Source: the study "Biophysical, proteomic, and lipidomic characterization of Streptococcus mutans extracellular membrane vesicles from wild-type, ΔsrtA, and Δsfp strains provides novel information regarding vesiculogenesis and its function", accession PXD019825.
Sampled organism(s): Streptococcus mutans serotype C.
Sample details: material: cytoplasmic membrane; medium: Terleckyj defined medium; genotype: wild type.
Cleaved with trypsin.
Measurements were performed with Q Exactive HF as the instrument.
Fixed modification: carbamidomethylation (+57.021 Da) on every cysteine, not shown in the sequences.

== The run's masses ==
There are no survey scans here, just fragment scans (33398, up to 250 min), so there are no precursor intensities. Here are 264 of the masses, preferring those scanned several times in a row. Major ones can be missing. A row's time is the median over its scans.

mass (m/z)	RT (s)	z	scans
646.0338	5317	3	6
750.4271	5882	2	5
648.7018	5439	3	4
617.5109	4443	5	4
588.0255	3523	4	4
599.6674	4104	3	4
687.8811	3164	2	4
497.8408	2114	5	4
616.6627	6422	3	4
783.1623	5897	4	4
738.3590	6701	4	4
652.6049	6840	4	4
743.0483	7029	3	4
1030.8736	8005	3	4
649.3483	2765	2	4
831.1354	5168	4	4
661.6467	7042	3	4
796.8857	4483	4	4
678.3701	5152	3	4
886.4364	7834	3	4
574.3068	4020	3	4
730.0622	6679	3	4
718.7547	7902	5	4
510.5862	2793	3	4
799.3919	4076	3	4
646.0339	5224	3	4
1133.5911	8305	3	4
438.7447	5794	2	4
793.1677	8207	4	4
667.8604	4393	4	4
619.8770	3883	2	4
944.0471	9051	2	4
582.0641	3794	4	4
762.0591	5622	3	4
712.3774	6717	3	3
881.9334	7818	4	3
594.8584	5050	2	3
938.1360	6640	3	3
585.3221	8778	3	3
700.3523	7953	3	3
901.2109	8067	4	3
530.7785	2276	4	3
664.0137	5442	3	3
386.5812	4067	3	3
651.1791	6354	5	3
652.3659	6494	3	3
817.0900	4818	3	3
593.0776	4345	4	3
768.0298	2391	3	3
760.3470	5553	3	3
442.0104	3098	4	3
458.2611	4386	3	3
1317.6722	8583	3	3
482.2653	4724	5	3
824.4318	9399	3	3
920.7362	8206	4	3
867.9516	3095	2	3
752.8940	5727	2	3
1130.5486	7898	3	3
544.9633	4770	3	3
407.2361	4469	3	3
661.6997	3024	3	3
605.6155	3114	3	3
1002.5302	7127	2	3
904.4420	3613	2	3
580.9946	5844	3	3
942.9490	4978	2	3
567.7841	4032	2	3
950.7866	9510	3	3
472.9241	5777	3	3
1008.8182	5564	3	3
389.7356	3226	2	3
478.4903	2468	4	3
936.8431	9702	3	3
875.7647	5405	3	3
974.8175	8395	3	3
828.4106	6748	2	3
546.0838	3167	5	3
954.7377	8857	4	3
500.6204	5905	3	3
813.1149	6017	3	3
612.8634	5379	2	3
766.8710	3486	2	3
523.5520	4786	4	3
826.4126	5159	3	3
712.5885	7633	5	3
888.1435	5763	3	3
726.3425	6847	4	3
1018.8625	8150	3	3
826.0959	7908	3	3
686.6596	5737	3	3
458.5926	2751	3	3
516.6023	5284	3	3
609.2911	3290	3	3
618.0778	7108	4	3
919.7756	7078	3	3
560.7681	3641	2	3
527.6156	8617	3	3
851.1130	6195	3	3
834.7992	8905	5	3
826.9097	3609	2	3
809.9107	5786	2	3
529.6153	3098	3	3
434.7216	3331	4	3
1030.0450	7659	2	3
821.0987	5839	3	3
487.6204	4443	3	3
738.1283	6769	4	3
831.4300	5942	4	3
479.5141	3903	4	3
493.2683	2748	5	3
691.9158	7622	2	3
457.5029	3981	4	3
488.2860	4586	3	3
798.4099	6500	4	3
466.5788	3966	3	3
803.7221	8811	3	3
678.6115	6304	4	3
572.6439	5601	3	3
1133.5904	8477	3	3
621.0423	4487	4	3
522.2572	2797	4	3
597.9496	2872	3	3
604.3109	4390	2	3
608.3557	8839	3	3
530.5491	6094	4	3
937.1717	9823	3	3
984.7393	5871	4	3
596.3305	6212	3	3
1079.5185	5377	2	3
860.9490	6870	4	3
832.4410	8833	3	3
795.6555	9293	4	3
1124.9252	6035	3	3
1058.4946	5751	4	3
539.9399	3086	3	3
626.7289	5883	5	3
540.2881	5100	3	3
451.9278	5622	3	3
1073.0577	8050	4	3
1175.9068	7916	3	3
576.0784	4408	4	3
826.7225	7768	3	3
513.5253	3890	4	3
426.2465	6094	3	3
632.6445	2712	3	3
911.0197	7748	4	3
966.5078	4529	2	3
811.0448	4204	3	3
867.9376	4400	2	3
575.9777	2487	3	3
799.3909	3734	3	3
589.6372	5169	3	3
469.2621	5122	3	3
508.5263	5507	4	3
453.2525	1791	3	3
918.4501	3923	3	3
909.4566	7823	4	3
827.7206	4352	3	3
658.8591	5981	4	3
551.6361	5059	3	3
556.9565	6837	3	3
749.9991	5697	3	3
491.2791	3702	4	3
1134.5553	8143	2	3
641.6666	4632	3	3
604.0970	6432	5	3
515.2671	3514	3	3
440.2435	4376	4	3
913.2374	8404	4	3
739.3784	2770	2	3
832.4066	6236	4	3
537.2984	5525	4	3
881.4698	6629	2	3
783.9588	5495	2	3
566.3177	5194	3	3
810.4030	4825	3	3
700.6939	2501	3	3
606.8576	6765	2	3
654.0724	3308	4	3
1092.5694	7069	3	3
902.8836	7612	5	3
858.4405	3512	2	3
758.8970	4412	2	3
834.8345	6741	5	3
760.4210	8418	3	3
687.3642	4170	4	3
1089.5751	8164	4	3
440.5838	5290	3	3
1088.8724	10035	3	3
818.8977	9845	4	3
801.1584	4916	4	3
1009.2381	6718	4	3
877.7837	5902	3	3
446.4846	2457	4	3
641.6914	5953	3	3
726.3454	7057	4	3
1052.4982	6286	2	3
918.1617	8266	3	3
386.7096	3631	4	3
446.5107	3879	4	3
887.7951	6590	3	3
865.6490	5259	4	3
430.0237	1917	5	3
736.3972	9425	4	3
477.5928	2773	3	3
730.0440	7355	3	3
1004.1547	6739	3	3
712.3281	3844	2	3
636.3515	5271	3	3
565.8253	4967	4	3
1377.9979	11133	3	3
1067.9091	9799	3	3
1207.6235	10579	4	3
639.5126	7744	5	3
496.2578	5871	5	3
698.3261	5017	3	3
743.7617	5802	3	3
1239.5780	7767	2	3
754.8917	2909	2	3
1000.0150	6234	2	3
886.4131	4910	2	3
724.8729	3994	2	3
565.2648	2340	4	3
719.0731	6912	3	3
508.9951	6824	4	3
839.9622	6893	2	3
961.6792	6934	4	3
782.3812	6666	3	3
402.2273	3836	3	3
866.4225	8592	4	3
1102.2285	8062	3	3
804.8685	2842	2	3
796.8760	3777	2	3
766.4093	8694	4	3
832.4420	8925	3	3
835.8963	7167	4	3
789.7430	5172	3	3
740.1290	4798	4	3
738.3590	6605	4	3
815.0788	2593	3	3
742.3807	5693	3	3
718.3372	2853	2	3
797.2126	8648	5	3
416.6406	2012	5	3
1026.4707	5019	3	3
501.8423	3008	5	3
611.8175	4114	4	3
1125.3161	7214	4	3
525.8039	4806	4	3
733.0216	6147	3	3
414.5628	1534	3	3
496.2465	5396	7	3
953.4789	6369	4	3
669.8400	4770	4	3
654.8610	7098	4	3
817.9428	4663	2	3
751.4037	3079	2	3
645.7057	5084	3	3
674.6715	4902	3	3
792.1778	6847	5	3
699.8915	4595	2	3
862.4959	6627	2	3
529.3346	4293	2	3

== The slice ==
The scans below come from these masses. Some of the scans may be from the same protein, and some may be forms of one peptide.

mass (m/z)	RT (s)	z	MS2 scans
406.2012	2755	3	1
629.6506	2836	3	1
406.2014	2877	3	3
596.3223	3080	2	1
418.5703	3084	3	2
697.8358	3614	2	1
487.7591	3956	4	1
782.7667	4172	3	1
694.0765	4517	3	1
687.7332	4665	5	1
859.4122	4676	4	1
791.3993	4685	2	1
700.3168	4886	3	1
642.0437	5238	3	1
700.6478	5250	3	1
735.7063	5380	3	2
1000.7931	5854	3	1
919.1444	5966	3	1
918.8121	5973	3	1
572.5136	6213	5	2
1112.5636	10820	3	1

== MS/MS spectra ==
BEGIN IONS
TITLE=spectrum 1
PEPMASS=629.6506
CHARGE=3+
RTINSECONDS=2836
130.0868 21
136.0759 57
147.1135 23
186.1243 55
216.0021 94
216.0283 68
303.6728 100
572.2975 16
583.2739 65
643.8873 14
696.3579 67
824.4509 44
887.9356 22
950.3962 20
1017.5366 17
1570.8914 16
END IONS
Top hit: IGKEDYDELKIGESYK
Estimated confidence: probable, 90%
Protein: DUF3862 domain-containing protein (SMU_1196c, Q8DTX1)
What each peak is: {"130.0868": "y1-NH3", "136.0759": "immonium Y", "147.1135": "y1", "186.1243": "GK internal", "583.2739": "y5", "696.3579": "y6", "824.4509": "y7"}

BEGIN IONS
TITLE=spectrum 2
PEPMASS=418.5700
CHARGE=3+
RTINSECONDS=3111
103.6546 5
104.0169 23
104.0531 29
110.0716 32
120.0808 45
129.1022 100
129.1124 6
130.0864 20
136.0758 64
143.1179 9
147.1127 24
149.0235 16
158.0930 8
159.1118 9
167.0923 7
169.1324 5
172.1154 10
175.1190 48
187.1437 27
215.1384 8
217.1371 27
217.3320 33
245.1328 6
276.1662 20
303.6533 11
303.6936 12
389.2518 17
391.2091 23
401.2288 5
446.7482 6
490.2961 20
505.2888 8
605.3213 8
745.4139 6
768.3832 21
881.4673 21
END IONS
Top hit: MIKIYDTLTR
Estimated confidence: secure, 99%
Protein: Cysteine--tRNA ligase (cysS, Q8DWA9)
What each peak is: {"104.0531": "immonium M", "129.1124": "immonium R", "136.0758": "immonium Y", "158.0930": "y1-NH3", "175.1190": "y1", "187.1437": "TL-CO internal", "215.1384": "TL internal", "217.1371": "a2", "245.1328": "b2", "276.1662": "y2", "389.2518": "y3", "490.2961": "y4", "505.2888": "y8^2", "605.3213": "y5", "768.3832": "y6", "881.4673": "y7"}

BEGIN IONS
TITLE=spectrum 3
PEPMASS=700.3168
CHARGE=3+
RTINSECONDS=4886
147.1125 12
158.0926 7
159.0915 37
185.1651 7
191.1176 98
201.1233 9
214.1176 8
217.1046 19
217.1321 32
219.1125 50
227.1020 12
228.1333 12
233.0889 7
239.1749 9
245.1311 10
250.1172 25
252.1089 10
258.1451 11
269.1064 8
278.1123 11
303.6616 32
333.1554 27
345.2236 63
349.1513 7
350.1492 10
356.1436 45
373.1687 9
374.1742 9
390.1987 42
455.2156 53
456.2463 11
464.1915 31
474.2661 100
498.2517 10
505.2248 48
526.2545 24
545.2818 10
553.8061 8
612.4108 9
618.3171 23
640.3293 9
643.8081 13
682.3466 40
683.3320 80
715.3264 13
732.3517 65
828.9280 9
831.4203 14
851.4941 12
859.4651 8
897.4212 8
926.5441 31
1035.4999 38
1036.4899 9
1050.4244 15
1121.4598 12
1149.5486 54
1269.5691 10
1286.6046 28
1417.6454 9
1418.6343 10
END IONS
Top hit: FANYWMHNGFVNIDNEK
Estimated confidence: secure, 99%
Protein: Cysteine--tRNA ligase (cysS, Q8DWA9)
What each peak is: {"147.1125": "y1", "159.0915": "immonium W", "191.1176": "a2", "214.1176": "VN internal", "219.1125": "b2", "228.1333": "NI internal", "250.1172": "NY-CO internal", "252.1089": "HN internal", "258.1451": "y2-H2O", "269.1064": "MH internal", "278.1123": "NY internal", "333.1554": "b3", "349.1513": "ANY internal", "350.1492": "YW internal", "373.1687": "y3-NH3", "390.1987": "y3", "464.1915": "NYW internal", "505.2248": "y4", "643.8081": "y11^2", "715.3264": "y6-NH3", "732.3517": "y6", "831.4203": "y7", "1035.4999": "y9", "1121.4598": "b9", "1149.5486": "y10", "1286.6046": "y11", "1417.6454": "y12"}

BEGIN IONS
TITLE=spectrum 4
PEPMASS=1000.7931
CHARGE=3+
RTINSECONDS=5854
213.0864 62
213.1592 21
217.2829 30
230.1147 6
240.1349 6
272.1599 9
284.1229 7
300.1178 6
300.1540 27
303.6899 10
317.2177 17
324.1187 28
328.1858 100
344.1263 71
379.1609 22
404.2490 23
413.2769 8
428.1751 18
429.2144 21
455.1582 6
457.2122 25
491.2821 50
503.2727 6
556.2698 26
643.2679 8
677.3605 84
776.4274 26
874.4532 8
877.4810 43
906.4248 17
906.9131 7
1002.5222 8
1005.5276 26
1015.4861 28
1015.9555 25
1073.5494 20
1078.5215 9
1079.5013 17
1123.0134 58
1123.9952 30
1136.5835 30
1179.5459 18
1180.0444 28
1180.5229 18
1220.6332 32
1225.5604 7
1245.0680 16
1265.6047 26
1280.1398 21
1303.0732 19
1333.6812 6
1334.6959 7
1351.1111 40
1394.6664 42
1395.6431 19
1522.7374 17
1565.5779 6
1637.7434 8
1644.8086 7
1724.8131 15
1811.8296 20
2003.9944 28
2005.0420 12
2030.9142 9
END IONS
Top hit: LGEP[Oxidation]DVLSQSM[Oxidation]SSDKEEMQTVWSSGIK
Estimated confidence: probable, 90%
Protein: DUF3862 domain-containing protein (SMU_1196c, Q8DTX1)
What each peak is: {"272.1599": "a3", "300.1178": "GEP[Oxidation] internal", "300.1540": "b3", "317.2177": "y3", "328.1858": "DVL internal", "404.2490": "y4", "491.2821": "y5", "503.2727": "y9^2", "677.3605": "y6", "776.4274": "y7", "877.4810": "y8", "906.4248": "y16^2", "1005.5276": "y9", "1136.5835": "y10", "1265.6047": "y11", "1351.1111": "y24^2", "1394.6664": "y12", "1522.7374": "y13", "1724.8131": "y15", "1811.8296": "y16"}

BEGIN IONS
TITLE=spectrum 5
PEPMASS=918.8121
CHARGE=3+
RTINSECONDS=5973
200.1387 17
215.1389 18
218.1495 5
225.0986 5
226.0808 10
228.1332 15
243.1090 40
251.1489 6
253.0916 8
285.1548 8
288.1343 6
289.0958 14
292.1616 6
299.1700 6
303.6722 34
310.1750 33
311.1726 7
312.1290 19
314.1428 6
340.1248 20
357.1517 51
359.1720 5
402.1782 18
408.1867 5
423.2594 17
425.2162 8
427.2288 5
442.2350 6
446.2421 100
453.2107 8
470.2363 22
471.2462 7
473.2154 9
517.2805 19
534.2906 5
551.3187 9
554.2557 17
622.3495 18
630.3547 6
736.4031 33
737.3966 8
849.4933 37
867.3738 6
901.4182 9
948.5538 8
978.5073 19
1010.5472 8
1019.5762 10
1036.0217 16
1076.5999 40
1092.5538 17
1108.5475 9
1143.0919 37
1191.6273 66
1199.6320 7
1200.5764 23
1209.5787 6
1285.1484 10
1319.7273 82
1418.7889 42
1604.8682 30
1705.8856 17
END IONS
Top hit: NAGNITLDSYTWVKDGAVINAQLYK
Estimated confidence: secure, 99%
Protein: DUF3862 domain-containing protein (SMU_1196c, Q8DTX1)
What each peak is: {"200.1387": "NI-CO internal", "215.1389": "IT internal", "225.0986": "b3-H2O", "226.0808": "b3-NH3", "228.1332": "NI internal", "243.1090": "b3", "285.1548": "GNI internal", "288.1343": "TW internal", "299.1700": "INA internal", "310.1750": "y2", "314.1428": "NAQ internal", "340.1248": "b4-NH3", "357.1517": "b4", "423.2594": "y3", "427.2288": "INAQ internal", "453.2107": "b5-NH3", "470.2363": "b5", "534.2906": "y4-NH3", "551.3187": "y4", "554.2557": "b6-NH3", "622.3495": "y5", "736.4031": "y6", "849.4933": "y7", "948.5538": "y8", "978.5073": "y17^2", "1019.5762": "y9", "1036.0217": "y18^2", "1076.5999": "y10", "1092.5538": "y19^2", "1143.0919": "y20^2", "1191.6273": "y11", "1199.6320": "y21^2", "1285.1484": "y23^2", "1319.7273": "y12", "1418.7889": "y13", "1604.8682": "y14"}

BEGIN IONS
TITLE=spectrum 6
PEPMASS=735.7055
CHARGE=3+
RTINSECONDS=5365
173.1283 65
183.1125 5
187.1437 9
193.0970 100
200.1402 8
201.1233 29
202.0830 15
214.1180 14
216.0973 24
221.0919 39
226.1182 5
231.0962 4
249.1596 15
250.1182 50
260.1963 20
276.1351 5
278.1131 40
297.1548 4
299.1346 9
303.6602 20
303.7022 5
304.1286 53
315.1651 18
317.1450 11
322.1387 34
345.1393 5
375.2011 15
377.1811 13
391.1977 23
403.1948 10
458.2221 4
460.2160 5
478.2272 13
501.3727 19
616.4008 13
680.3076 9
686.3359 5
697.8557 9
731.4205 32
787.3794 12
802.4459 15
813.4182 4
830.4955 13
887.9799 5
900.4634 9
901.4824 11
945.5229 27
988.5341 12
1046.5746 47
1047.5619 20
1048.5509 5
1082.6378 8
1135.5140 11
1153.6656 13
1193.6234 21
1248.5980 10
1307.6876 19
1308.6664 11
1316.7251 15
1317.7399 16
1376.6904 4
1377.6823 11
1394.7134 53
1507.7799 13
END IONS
Top hit: GYTVNYISNFTDVDDKIIK
Estimated confidence: secure, 99%
Protein: Cysteine--tRNA ligase (cysS, Q8DWA9)
What each peak is: {"173.1283": "TV-CO internal", "183.1125": "TV-H2O internal", "187.1437": "y3^2", "193.0970": "a2", "201.1233": "TV internal", "202.0830": "SN internal", "214.1180": "VN internal", "221.0919": "b2", "250.1182": "NY-CO internal", "260.1963": "y2", "278.1131": "NY internal", "297.1548": "TVN-H2O internal", "304.1286": "b3-H2O", "315.1651": "TVN internal", "322.1387": "b3", "377.1811": "VNY internal", "391.1977": "NYI internal", "403.1948": "b4-H2O", "458.2221": "VDDK internal", "478.2272": "YTVN internal", "501.3727": "y4", "616.4008": "y5", "680.3076": "b6-H2O", "697.8557": "y12^2", "731.4205": "y6", "830.4955": "y7", "945.5229": "y8", "1046.5746": "y9", "1193.6234": "y10", "1307.6876": "y11", "1376.6904": "y12-H2O", "1377.6823": "y12-NH3", "1394.7134": "y12", "1507.7799": "y13"}

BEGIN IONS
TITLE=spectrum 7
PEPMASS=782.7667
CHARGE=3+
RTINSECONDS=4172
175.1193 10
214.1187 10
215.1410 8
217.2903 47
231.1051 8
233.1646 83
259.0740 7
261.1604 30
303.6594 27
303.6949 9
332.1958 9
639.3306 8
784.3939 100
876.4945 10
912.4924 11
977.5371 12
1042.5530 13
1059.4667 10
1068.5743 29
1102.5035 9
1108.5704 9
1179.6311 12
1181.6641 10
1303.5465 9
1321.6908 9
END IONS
Top hit: FIAAFKEDVAALGVKPATENPR picked at isotope +2
Estimated confidence: probable, 90%
Protein: Cysteine--tRNA ligase (cysS, Q8DWA9)
What each peak is: {"175.1193": "y1", "233.1646": "a2", "261.1604": "b2", "332.1958": "b3", "784.3939": "y7", "912.4924": "y8", "1042.5530": "y20^2", "1068.5743": "y10", "1181.6641": "y11"}

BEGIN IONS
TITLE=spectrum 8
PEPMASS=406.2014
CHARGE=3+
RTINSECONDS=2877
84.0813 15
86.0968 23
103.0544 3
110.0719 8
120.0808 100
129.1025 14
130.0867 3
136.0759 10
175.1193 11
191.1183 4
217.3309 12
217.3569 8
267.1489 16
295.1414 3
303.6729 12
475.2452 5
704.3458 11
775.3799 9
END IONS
Top hit: FFFATQHYR
Estimated confidence: secure, 99%
Protein: Cysteine--tRNA ligase (cysS, Q8DWA9)
What each peak is: {"110.0719": "immonium H", "120.0808": "immonium F", "136.0759": "immonium Y", "175.1193": "y1", "267.1489": "a2", "295.1414": "b2", "475.2452": "y3", "704.3458": "y5", "775.3799": "y6"}

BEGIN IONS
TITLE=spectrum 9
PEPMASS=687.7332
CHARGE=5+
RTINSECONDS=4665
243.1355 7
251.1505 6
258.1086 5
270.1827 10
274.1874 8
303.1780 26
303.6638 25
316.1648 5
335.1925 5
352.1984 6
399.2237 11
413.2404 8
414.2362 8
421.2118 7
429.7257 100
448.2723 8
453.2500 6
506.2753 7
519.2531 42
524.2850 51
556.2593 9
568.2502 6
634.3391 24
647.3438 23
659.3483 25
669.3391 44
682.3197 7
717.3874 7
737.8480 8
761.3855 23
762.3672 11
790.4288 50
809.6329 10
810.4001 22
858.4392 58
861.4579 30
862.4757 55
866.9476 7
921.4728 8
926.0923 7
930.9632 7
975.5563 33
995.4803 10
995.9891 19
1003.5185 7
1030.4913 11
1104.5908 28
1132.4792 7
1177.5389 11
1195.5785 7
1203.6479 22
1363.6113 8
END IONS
Top hit: VTTDQNHFSGGTSIEQLKQWFGDPNKSEQR
Estimated confidence: probable, 90%
Protein: DUF3862 domain-containing protein (SMU_1196c, Q8DTX1)
What each peak is: {"303.1780": "y2", "421.2118": "y7-NH3^2", "429.7257": "y7^2", "519.2531": "y4", "647.3438": "y5", "682.3197": "y11^2", "737.8480": "y12-NH3^2", "761.3855": "y6", "810.4001": "y13^2", "858.4392": "y7", "866.9476": "y14^2", "930.9632": "y15^2", "995.4803": "y16^2", "995.9891": "y16^2 M+1", "1030.4913": "y9", "1177.5389": "y10"}
Likely also present: AVVELAGVADITSK, 2+, precursor 686.89. Ions: y3 335.1925, b4 399.2237, y4 448.2723, y6 634.3391, y8 790.4288, y9 861.4579

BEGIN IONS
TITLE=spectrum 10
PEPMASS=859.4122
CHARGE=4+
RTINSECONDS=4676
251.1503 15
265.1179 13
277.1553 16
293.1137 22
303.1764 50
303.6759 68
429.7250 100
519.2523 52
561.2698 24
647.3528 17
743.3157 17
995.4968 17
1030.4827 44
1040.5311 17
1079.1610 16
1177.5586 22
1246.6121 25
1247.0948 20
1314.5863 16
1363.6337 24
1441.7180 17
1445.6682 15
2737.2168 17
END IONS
Same neutral mass as scan 9, at another charge and at about the same time. Recurring here: that scan's y2, y4, y5, y7^2, y9, y10 and y16^2.
Top hit: VTTDQNHFSGGTSIEQLKQWFGDPNKSEQR
Estimated confidence: probable, 90%
Protein: DUF3862 domain-containing protein (SMU_1196c, Q8DTX1)
What each peak is: {"303.1764": "y2", "429.7250": "y7^2", "519.2523": "y4", "647.3528": "y5", "995.4968": "y16^2", "1030.4827": "y9", "1177.5586": "y10", "1246.6121": "y22^2", "1314.5863": "b13-H2O", "1363.6337": "y11", "1445.6682": "b14"}

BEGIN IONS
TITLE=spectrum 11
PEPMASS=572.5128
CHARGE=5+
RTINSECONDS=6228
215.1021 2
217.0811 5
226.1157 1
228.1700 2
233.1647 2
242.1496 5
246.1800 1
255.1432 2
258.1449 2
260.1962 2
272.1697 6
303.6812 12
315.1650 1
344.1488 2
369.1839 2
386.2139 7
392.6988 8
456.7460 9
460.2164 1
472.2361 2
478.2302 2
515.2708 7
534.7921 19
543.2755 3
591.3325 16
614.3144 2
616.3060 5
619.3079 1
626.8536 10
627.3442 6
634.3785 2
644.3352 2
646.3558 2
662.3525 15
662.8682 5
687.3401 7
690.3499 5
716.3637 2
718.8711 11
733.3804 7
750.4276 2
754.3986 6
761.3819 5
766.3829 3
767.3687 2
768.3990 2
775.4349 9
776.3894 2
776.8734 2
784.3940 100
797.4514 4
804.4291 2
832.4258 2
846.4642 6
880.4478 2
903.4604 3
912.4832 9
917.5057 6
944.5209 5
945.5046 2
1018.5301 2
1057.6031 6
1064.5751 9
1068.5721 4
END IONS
Top hit: ALSDKFIAAFKEDVAALGVKPATENPR
Estimated confidence: secure, 99%
Protein: Cysteine--tRNA ligase (cysS, Q8DWA9)
What each peak is: {"215.1021": "DV internal", "228.1700": "VK internal", "242.1496": "VAA internal", "255.1432": "y2-NH3", "258.1449": "b5^2", "272.1697": "y2", "386.2139": "y3", "392.6988": "y7^2", "456.7460": "y8^2", "472.2361": "KEDV internal", "478.2302": "SDKF internal", "534.7921": "y10^2", "591.3325": "y11^2", "616.3060": "y5", "626.8536": "y12^2", "644.3352": "b6-H2O", "662.3525": "b6", "687.3401": "y6", "718.8711": "b13^2", "766.3829": "y7-H2O", "767.3687": "y7-NH3", "768.3990": "b14^2", "775.4349": "b7", "784.3940": "y7", "846.4642": "b8", "912.4832": "y8", "917.5057": "b9", "1064.5751": "b10", "1068.5721": "y10"}

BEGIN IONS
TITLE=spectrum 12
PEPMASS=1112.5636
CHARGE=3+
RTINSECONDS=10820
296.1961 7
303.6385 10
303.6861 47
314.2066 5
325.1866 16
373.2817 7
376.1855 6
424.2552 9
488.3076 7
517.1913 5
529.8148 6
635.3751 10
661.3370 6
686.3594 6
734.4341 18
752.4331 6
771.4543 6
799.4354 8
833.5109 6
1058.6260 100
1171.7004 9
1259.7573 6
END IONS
Top hit: no reliable match

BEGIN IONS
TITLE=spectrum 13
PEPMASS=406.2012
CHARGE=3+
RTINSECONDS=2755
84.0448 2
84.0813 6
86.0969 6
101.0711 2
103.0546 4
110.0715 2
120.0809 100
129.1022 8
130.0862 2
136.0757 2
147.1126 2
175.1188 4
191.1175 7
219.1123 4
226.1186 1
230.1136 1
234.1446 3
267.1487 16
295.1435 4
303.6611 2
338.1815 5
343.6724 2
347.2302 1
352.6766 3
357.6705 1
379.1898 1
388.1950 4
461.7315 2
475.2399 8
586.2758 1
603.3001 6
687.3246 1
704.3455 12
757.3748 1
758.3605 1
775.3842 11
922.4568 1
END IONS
The same precursor as scan 8, but 2 min earlier. Shared peaks include scan 8's b2, y1, y3, y5 and y6.
Top hit: FFFATQHYR
Estimated confidence: secure, 99%
Protein: Cysteine--tRNA ligase (cysS, Q8DWA9)
What each peak is: {"84.0448": "immonium Q-NH3", "101.0711": "immonium Q", "110.0715": "immonium H", "120.0809": "immonium F", "136.0757": "immonium Y", "175.1188": "y1", "191.1175": "FA-CO internal", "219.1123": "FA internal", "230.1136": "TQ internal", "267.1487": "a2", "295.1435": "b2", "338.1815": "y2", "343.6724": "y5-H2O^2", "352.6766": "y5^2", "379.1898": "y6-H2O^2", "388.1950": "y6^2", "461.7315": "y7^2", "475.2399": "y3", "586.2758": "y4-NH3", "603.3001": "y4", "687.3246": "y5-NH3", "704.3455": "y5", "757.3748": "y6-H2O", "758.3605": "y6-NH3", "775.3842": "y6", "922.4568": "y7"}

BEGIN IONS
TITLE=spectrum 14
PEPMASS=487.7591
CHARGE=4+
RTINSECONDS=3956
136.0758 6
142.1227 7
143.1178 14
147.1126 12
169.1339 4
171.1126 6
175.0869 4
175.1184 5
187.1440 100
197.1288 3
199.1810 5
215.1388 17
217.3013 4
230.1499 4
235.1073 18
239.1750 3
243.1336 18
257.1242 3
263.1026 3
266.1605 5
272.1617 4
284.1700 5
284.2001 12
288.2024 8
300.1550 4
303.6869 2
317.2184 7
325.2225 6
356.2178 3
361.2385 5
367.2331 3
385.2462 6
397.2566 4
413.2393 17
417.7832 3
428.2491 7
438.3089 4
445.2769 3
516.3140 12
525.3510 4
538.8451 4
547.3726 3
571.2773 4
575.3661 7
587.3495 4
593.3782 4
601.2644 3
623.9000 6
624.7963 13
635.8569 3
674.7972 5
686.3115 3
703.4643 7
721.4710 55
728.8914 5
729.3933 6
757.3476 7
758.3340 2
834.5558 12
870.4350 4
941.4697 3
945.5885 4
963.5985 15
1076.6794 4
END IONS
Top hit: DFTKADAIRDDLAAQGIK
Estimated confidence: secure, 99%
Protein: Cysteine--tRNA ligase (cysS, Q8DWA9)
What each peak is: {"147.1126": "y1", "235.1073": "a2", "263.1026": "b2", "317.2184": "y3", "428.2491": "y4-NH3", "445.2769": "y4", "516.3140": "y5", "587.3495": "y6", "624.7963": "b11^2", "635.8569": "y12^2", "728.8914": "y14^2", "729.3933": "y14^2 M+1"}
Likely also present: TIGLIEIPVKLHK, 3+, precursor 487.64. Ions: b2 215.1388, b3 272.1617, y2 284.1700, b4 385.2462, y3 397.2566, y4 525.3510, y6 721.4710, y7 834.5558, y8 963.5985, y9 1076.6794

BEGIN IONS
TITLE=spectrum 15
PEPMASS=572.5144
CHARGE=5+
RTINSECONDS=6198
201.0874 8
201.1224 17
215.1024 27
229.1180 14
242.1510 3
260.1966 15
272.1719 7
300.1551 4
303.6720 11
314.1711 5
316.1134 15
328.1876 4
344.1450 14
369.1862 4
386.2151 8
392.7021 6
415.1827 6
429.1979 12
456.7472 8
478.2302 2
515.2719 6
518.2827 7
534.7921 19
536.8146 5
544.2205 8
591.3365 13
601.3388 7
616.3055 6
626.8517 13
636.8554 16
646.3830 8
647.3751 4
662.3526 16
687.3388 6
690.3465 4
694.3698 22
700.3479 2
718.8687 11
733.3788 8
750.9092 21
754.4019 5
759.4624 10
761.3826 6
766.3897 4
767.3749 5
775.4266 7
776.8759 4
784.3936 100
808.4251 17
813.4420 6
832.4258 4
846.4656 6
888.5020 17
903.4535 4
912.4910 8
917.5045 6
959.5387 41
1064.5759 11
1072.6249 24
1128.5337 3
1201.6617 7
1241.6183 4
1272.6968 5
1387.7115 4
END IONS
The same precursor as scan 11. Shared peaks include that scan's y6, y7, y7^2, y8, y8^2, y10^2, y11^2 and y12^2.
Top hit: ALSDKFIAAFKEDVAALGVKPATENPR
Estimated confidence: secure, 99%
Protein: Cysteine--tRNA ligase (cysS, Q8DWA9)
What each peak is: {"242.1510": "VAA internal", "272.1719": "y2", "344.1450": "EDV internal", "369.1862": "y3-NH3", "386.2151": "y3", "392.7021": "y7^2", "415.1827": "EDVA internal", "456.7472": "y8^2", "478.2302": "SDKF internal", "518.2827": "y24^5", "534.7921": "y10^2", "591.3365": "y11^2", "616.3055": "y5", "626.8517": "y12^2", "662.3526": "b6", "687.3388": "y6", "718.8687": "b13^2", "766.3897": "y7-H2O", "767.3749": "y7-NH3", "775.4266": "b7", "784.3936": "y7", "846.4656": "b8", "912.4910": "y8", "917.5045": "b9", "1064.5759": "b10"}

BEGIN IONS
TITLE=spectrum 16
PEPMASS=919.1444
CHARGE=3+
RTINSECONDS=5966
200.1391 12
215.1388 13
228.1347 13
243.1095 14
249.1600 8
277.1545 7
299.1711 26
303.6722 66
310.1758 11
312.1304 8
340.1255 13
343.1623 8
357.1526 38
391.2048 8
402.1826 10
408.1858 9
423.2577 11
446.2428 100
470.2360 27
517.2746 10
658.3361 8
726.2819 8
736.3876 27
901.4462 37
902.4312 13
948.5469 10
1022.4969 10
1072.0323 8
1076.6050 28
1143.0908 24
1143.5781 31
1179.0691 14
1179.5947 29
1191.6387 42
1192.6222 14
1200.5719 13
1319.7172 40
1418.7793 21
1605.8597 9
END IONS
Top hit: NAGNITLDSYTWVKDGAVINAQLYK picked at isotope +1
Estimated confidence: probable, 90%
Protein: DUF3862 domain-containing protein (SMU_1196c, Q8DTX1)
What each peak is: {"228.1347": "GAV internal", "243.1095": "b3", "299.1711": "INA internal", "310.1758": "y2", "340.1255": "b4-NH3", "343.1623": "DGAV internal", "357.1526": "b4", "423.2577": "y3", "470.2360": "b5", "736.3876": "y6", "948.5469": "y8", "1076.6050": "y10", "1143.0908": "y20^2", "1191.6387": "y11", "1319.7172": "y12", "1418.7793": "y13"}

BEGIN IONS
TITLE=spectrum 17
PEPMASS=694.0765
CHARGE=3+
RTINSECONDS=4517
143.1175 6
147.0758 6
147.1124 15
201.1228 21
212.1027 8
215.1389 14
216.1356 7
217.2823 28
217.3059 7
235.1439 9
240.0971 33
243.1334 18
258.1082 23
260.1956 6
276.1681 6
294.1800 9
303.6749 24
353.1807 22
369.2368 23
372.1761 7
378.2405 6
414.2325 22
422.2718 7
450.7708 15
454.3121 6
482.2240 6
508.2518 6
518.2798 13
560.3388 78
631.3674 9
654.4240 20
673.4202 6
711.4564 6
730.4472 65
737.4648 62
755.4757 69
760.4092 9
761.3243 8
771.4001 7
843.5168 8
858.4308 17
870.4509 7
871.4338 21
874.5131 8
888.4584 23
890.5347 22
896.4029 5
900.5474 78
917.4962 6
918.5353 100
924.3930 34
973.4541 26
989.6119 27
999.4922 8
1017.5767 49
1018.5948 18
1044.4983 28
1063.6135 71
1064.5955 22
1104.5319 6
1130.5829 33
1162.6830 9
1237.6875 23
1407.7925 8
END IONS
Top hit: RVVVSLTYVYGIGLPTSKK
Estimated confidence: secure, 99%
Protein: Small ribosomal subunit protein uS13 (rpsM, Q8DS35)
What each peak is: {"147.1124": "y1", "201.1228": "SL internal", "215.1389": "LT internal", "216.1356": "SK internal", "369.2368": "b7-H2O^2", "378.2405": "b7^2", "414.2325": "PTSK internal", "422.2718": "y8^2", "454.3121": "b4", "560.3388": "y5", "654.4240": "b6", "673.4202": "y6", "730.4472": "y7", "737.4648": "b7-H2O", "755.4757": "b7", "843.5168": "y8", "900.5474": "y9", "918.5353": "b8", "1063.6135": "y10", "1162.6830": "y11", "1237.6875": "b11", "1407.7925": "b13"}
Likely also present: DSTDVKDYIADSSDFKFK, 3+, precursor 694.33. Ions: y2 294.1800, b7 761.3243, y6 771.4001, y7 858.4308, b8 924.3930, y8 973.4541, y9 1044.4983

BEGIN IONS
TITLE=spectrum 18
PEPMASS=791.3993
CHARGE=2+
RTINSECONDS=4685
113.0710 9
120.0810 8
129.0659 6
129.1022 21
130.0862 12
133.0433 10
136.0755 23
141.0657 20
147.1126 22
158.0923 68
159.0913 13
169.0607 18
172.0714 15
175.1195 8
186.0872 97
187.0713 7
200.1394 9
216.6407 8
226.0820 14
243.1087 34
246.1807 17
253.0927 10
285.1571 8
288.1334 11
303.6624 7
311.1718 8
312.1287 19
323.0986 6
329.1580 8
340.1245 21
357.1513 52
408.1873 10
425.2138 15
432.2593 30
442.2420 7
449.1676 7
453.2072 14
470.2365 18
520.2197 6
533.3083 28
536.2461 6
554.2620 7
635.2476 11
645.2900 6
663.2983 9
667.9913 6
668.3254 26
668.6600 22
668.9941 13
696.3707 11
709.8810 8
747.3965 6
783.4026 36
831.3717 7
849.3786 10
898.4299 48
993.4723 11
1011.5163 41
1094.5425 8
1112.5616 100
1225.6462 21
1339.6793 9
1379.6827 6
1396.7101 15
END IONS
Relative to scan 5, this peptide measures about 1172.63 Da lighter. Shared peaks include that scan's b3, b4 and b5.
Top hit: NAGNITLDSYTWVK
Estimated confidence: secure, 99%
Protein: DUF3862 domain-containing protein (SMU_1196c, Q8DTX1)
What each peak is: {"129.0659": "AG internal", "129.1022": "y1-H2O", "130.0862": "y1-NH3", "136.0755": "immonium Y", "147.1126": "y1", "158.0923": "a2", "159.0913": "immonium W", "169.0607": "b2-NH3", "172.0714": "GN internal", "186.0872": "b2", "226.0820": "b3-NH3", "243.1087": "b3", "246.1807": "y2", "285.1571": "GNI internal", "288.1334": "TW internal", "329.1580": "a4", "340.1245": "b4-NH3", "357.1513": "b4", "432.2593": "y3", "442.2420": "a5", "453.2072": "b5-NH3", "470.2365": "b5", "533.3083": "y4", "554.2620": "b6-NH3", "696.3707": "y5", "783.4026": "y6", "898.4299": "y7", "1011.5163": "y8", "1094.5425": "y9-H2O", "1112.5616": "y9", "1225.6462": "y10", "1339.6793": "y11", "1379.6827": "y12-NH3", "1396.7101": "y12"}

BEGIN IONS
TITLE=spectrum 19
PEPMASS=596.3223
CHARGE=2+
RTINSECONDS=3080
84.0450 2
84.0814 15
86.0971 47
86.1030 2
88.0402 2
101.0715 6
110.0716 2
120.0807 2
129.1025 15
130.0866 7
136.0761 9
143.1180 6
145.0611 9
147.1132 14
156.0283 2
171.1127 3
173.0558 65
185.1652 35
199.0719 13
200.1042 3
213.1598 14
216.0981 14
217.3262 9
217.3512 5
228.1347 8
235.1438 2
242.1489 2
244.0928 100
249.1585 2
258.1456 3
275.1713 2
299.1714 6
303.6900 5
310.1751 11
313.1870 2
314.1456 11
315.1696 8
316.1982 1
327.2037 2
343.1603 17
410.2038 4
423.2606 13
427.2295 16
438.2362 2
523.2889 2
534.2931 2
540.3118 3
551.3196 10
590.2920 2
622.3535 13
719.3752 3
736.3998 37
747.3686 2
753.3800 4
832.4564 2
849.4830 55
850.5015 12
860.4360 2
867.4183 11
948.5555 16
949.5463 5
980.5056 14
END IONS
Against scan 5, this peptide measures about 1562.78 Da lighter. Shared peaks include that scan's y2, y3, y4, y5, y6, y7 and y8.
Top hit: DGAVINAQLYK
Estimated confidence: secure, 99%
Protein: DUF3862 domain-containing protein (SMU_1196c, Q8DTX1)
What each peak is: {"84.0450": "immonium Q-NH3", "84.0814": "immonium K-NH3", "86.0971": "immonium L/I", "88.0402": "a1", "101.0715": "immonium Q", "129.1025": "y1-H2O", "130.0866": "y1-NH3", "136.0761": "immonium Y", "143.1180": "AV-CO internal", "145.0611": "a2", "147.1132": "y1", "171.1127": "AV internal", "173.0558": "b2", "185.1652": "VI-CO internal", "200.1042": "AQ internal", "213.1598": "VI internal", "216.0981": "a3", "228.1347": "IN internal", "242.1489": "QL internal", "244.0928": "b3", "299.1714": "INA internal", "310.1751": "y2", "313.1870": "AQL internal", "314.1456": "NAQ internal", "327.2037": "VIN internal", "343.1603": "b4", "423.2606": "y3", "427.2295": "INAQ internal", "438.2362": "b5-H2O", "534.2931": "y4-NH3", "551.3196": "y4", "622.3535": "y5", "719.3752": "y6-NH3", "736.3998": "y6", "832.4564": "y7-NH3", "849.4830": "y7", "948.5555": "y8"}

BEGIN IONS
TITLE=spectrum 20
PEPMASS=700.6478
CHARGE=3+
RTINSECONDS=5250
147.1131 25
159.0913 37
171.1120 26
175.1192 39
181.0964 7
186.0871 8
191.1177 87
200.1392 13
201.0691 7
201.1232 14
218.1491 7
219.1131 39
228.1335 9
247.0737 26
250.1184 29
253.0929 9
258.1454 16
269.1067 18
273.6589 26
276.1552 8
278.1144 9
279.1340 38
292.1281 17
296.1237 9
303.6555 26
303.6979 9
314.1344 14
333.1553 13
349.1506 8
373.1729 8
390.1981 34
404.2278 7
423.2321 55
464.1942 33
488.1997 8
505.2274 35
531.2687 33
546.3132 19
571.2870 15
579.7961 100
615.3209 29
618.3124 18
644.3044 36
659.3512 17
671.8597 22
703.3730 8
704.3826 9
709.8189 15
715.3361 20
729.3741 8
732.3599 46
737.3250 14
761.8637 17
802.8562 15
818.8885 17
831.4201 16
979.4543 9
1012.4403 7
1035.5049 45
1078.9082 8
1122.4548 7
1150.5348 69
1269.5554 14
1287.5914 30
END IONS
Against scan 3, the neutral mass is about 0.99 Da heavier. The peaks in common include scan 3's b2, b3, y1, y3, y4, y6, y7 and y9. Moved by the same mass, divided by the ion's charge: scan 3's b9 to 1122.4548, y10 to 1150.5348, y11 to 1287.5914, y11^2 to 644.3044.
Top hit: FANYWMHN[Deamidated]GFVNIDNEK
Estimated confidence: secure, 99%
Protein: Cysteine--tRNA ligase (cysS, Q8DWA9)
What each peak is: {"147.1131": "y1", "159.0913": "immonium W", "186.0871": "AN internal", "191.1177": "a2", "200.1392": "NI-CO internal", "219.1131": "b2", "228.1335": "NI internal", "250.1184": "NY-CO internal", "253.0929": "HN[Deamidated] internal", "258.1454": "y2-H2O", "269.1067": "MH internal", "276.1552": "y2", "278.1144": "NY internal", "333.1553": "b3", "349.1506": "ANY internal", "373.1729": "y3-NH3", "390.1981": "y3", "464.1942": "NYW internal", "488.1997": "y4-NH3", "505.2274": "y4", "618.3124": "y5", "644.3044": "y11^2", "709.8189": "y12^2", "715.3361": "y6-NH3", "732.3599": "y6", "802.8562": "y13^2", "831.4201": "y7", "1035.5049": "y9", "1122.4548": "b9", "1150.5348": "y10", "1287.5914": "y11"}

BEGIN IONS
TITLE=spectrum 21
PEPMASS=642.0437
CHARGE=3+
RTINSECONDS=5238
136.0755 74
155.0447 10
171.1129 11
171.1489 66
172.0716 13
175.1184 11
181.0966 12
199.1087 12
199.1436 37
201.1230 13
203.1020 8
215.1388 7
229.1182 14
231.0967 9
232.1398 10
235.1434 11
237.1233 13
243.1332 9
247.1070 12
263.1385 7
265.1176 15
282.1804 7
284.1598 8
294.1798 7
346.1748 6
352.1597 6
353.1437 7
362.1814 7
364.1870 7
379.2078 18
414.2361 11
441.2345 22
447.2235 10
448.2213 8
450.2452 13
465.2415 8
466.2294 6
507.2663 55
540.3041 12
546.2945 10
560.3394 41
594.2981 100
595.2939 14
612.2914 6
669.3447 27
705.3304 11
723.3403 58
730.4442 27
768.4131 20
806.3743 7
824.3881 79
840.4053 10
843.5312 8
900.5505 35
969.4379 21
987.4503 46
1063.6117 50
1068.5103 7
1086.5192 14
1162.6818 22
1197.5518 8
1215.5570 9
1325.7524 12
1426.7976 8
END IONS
Against scan 17, the neutral mass is about 156.10 Da lighter. Shared peaks include that scan's y5, y7, y8, y9, y10 and y11.
Top hit: VVVSLTYVYGIGLPTSKK
Estimated confidence: secure, 99%
Protein: Small ribosomal subunit protein uS13 (rpsM, Q8DS35)
What each peak is: {"136.0755": "immonium Y", "171.1489": "a2", "199.1436": "b2", "346.1748": "TYV-H2O internal", "364.1870": "TYV internal", "414.2361": "PTSK internal", "560.3394": "y5", "730.4442": "y7", "843.5312": "y8", "900.5505": "y9", "1063.6117": "y10", "1162.6818": "y11", "1325.7524": "y12", "1426.7976": "y13"}
Likely also present: GNPTLEVEVYTESGAFGR, 3+, precursor 642.65. Ions: b2 172.0716, y1 175.1184, y2 232.1398, y3 379.2078, y4 450.2452, y5 507.2663, y6 594.2981, y7 723.3403, y8 824.3881, b8 840.4053, y9 987.4503, y10 1086.5192, y11 1215.5570

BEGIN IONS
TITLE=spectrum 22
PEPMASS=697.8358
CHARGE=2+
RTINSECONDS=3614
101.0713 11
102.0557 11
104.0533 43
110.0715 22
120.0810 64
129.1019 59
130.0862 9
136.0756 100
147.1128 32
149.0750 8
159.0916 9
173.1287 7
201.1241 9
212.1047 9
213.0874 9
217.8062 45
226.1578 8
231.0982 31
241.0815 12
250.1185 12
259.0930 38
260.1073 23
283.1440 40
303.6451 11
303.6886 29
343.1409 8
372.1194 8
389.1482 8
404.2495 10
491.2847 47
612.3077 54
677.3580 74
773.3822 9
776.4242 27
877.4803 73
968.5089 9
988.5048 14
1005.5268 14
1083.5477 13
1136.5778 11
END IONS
Against scan 4, this peptide measures about 1605.70 Da lighter. Shared peaks include that scan's y4, y5, y6, y7, y8, y9 and y10.
Top hit: EEMQTVWSSGIK
Estimated confidence: secure, 99%
Protein: DUF3862 domain-containing protein (SMU_1196c, Q8DTX1)
What each peak is: {"101.0713": "immonium Q", "102.0557": "a1", "104.0533": "immonium M", "129.1019": "y1-H2O", "130.0862": "y1-NH3", "147.1128": "y1", "159.0916": "immonium W", "173.1287": "TV-CO internal", "201.1241": "TV internal", "231.0982": "a2", "241.0815": "b2-H2O", "259.0930": "b2", "260.1073": "MQ internal", "372.1194": "b3-H2O", "389.1482": "EMQ internal", "404.2495": "y4", "491.2847": "y5", "677.3580": "y6", "776.4242": "y7", "877.4803": "y8", "988.5048": "y9-NH3", "1005.5268": "y9", "1136.5778": "y10"}

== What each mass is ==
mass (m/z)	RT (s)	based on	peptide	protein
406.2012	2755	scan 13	FFFATQHYR	cysS
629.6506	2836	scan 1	IGKEDYDELKIGESYK	DUF3862 domain-containing protein (Q8DTX1)
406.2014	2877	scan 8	FFFATQHYR	cysS
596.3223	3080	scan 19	DGAVINAQLYK	DUF3862 domain-containing protein (Q8DTX1)
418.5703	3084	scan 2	MIKIYDTLTR	cysS
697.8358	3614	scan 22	EEMQTVWSSGIK	DUF3862 domain-containing protein (Q8DTX1)
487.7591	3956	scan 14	DFTKADAIRDDLAAQGIK	cysS
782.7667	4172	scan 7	FIAAFKEDVAALGVKPATENPR picked at isotope +2	cysS
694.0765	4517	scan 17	RVVVSLTYVYGIGLPTSKK	rpsM
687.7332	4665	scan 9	VTTDQNHFSGGTSIEQLKQWFGDPNKSEQR	DUF3862 domain-containing protein (Q8DTX1)
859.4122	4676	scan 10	VTTDQNHFSGGTSIEQLKQWFGDPNKSEQR	DUF3862 domain-containing protein (Q8DTX1)
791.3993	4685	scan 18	NAGNITLDSYTWVK	DUF3862 domain-containing protein (Q8DTX1)
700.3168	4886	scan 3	FANYWMHNGFVNIDNEK	cysS
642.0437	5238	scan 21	VVVSLTYVYGIGLPTSKK	rpsM
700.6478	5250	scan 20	FANYWMHN[Deamidated]GFVNIDNEK	cysS
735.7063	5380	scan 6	GYTVNYISNFTDVDDKIIK	cysS
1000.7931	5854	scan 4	LGEP[Oxidation]DVLSQSM[Oxidation]SSDKEEMQTVWSSGIK	DUF3862 domain-containing protein (Q8DTX1)
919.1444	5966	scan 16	NAGNITLDSYTWVKDGAVINAQLYK picked at isotope +1	DUF3862 domain-containing protein (Q8DTX1)
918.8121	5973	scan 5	NAGNITLDSYTWVKDGAVINAQLYK	DUF3862 domain-containing protein (Q8DTX1)
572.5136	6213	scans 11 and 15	ALSDKFIAAFKEDVAALGVKPATENPR	cysS
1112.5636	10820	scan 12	unassigned	-

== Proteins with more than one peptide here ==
- Scans 1, 4, 5, 9, 10, 16, 18, 19 and 22: 7 peptides of DUF3862 domain-containing protein (SMU_1196c, Q8DTX1). These scans cover residues 60-114, 133-148 and 154-180 of its 206 residues.
- Scans 2, 3, 6, 7, 8, 11, 13, 14, 15 and 20: 7 peptides of Cysteine--tRNA ligase (cysS, Q8DWA9). These scans cover residues 1-10, 58-76, 87-113, 252-268, 293-301 and 417-434 of its 447 residues.
- Scans 17 and 21: 2 peptides of Small ribosomal subunit protein uS13 (rpsM, Q8DS35). These scans cover residues 14-32 of its 121 residues.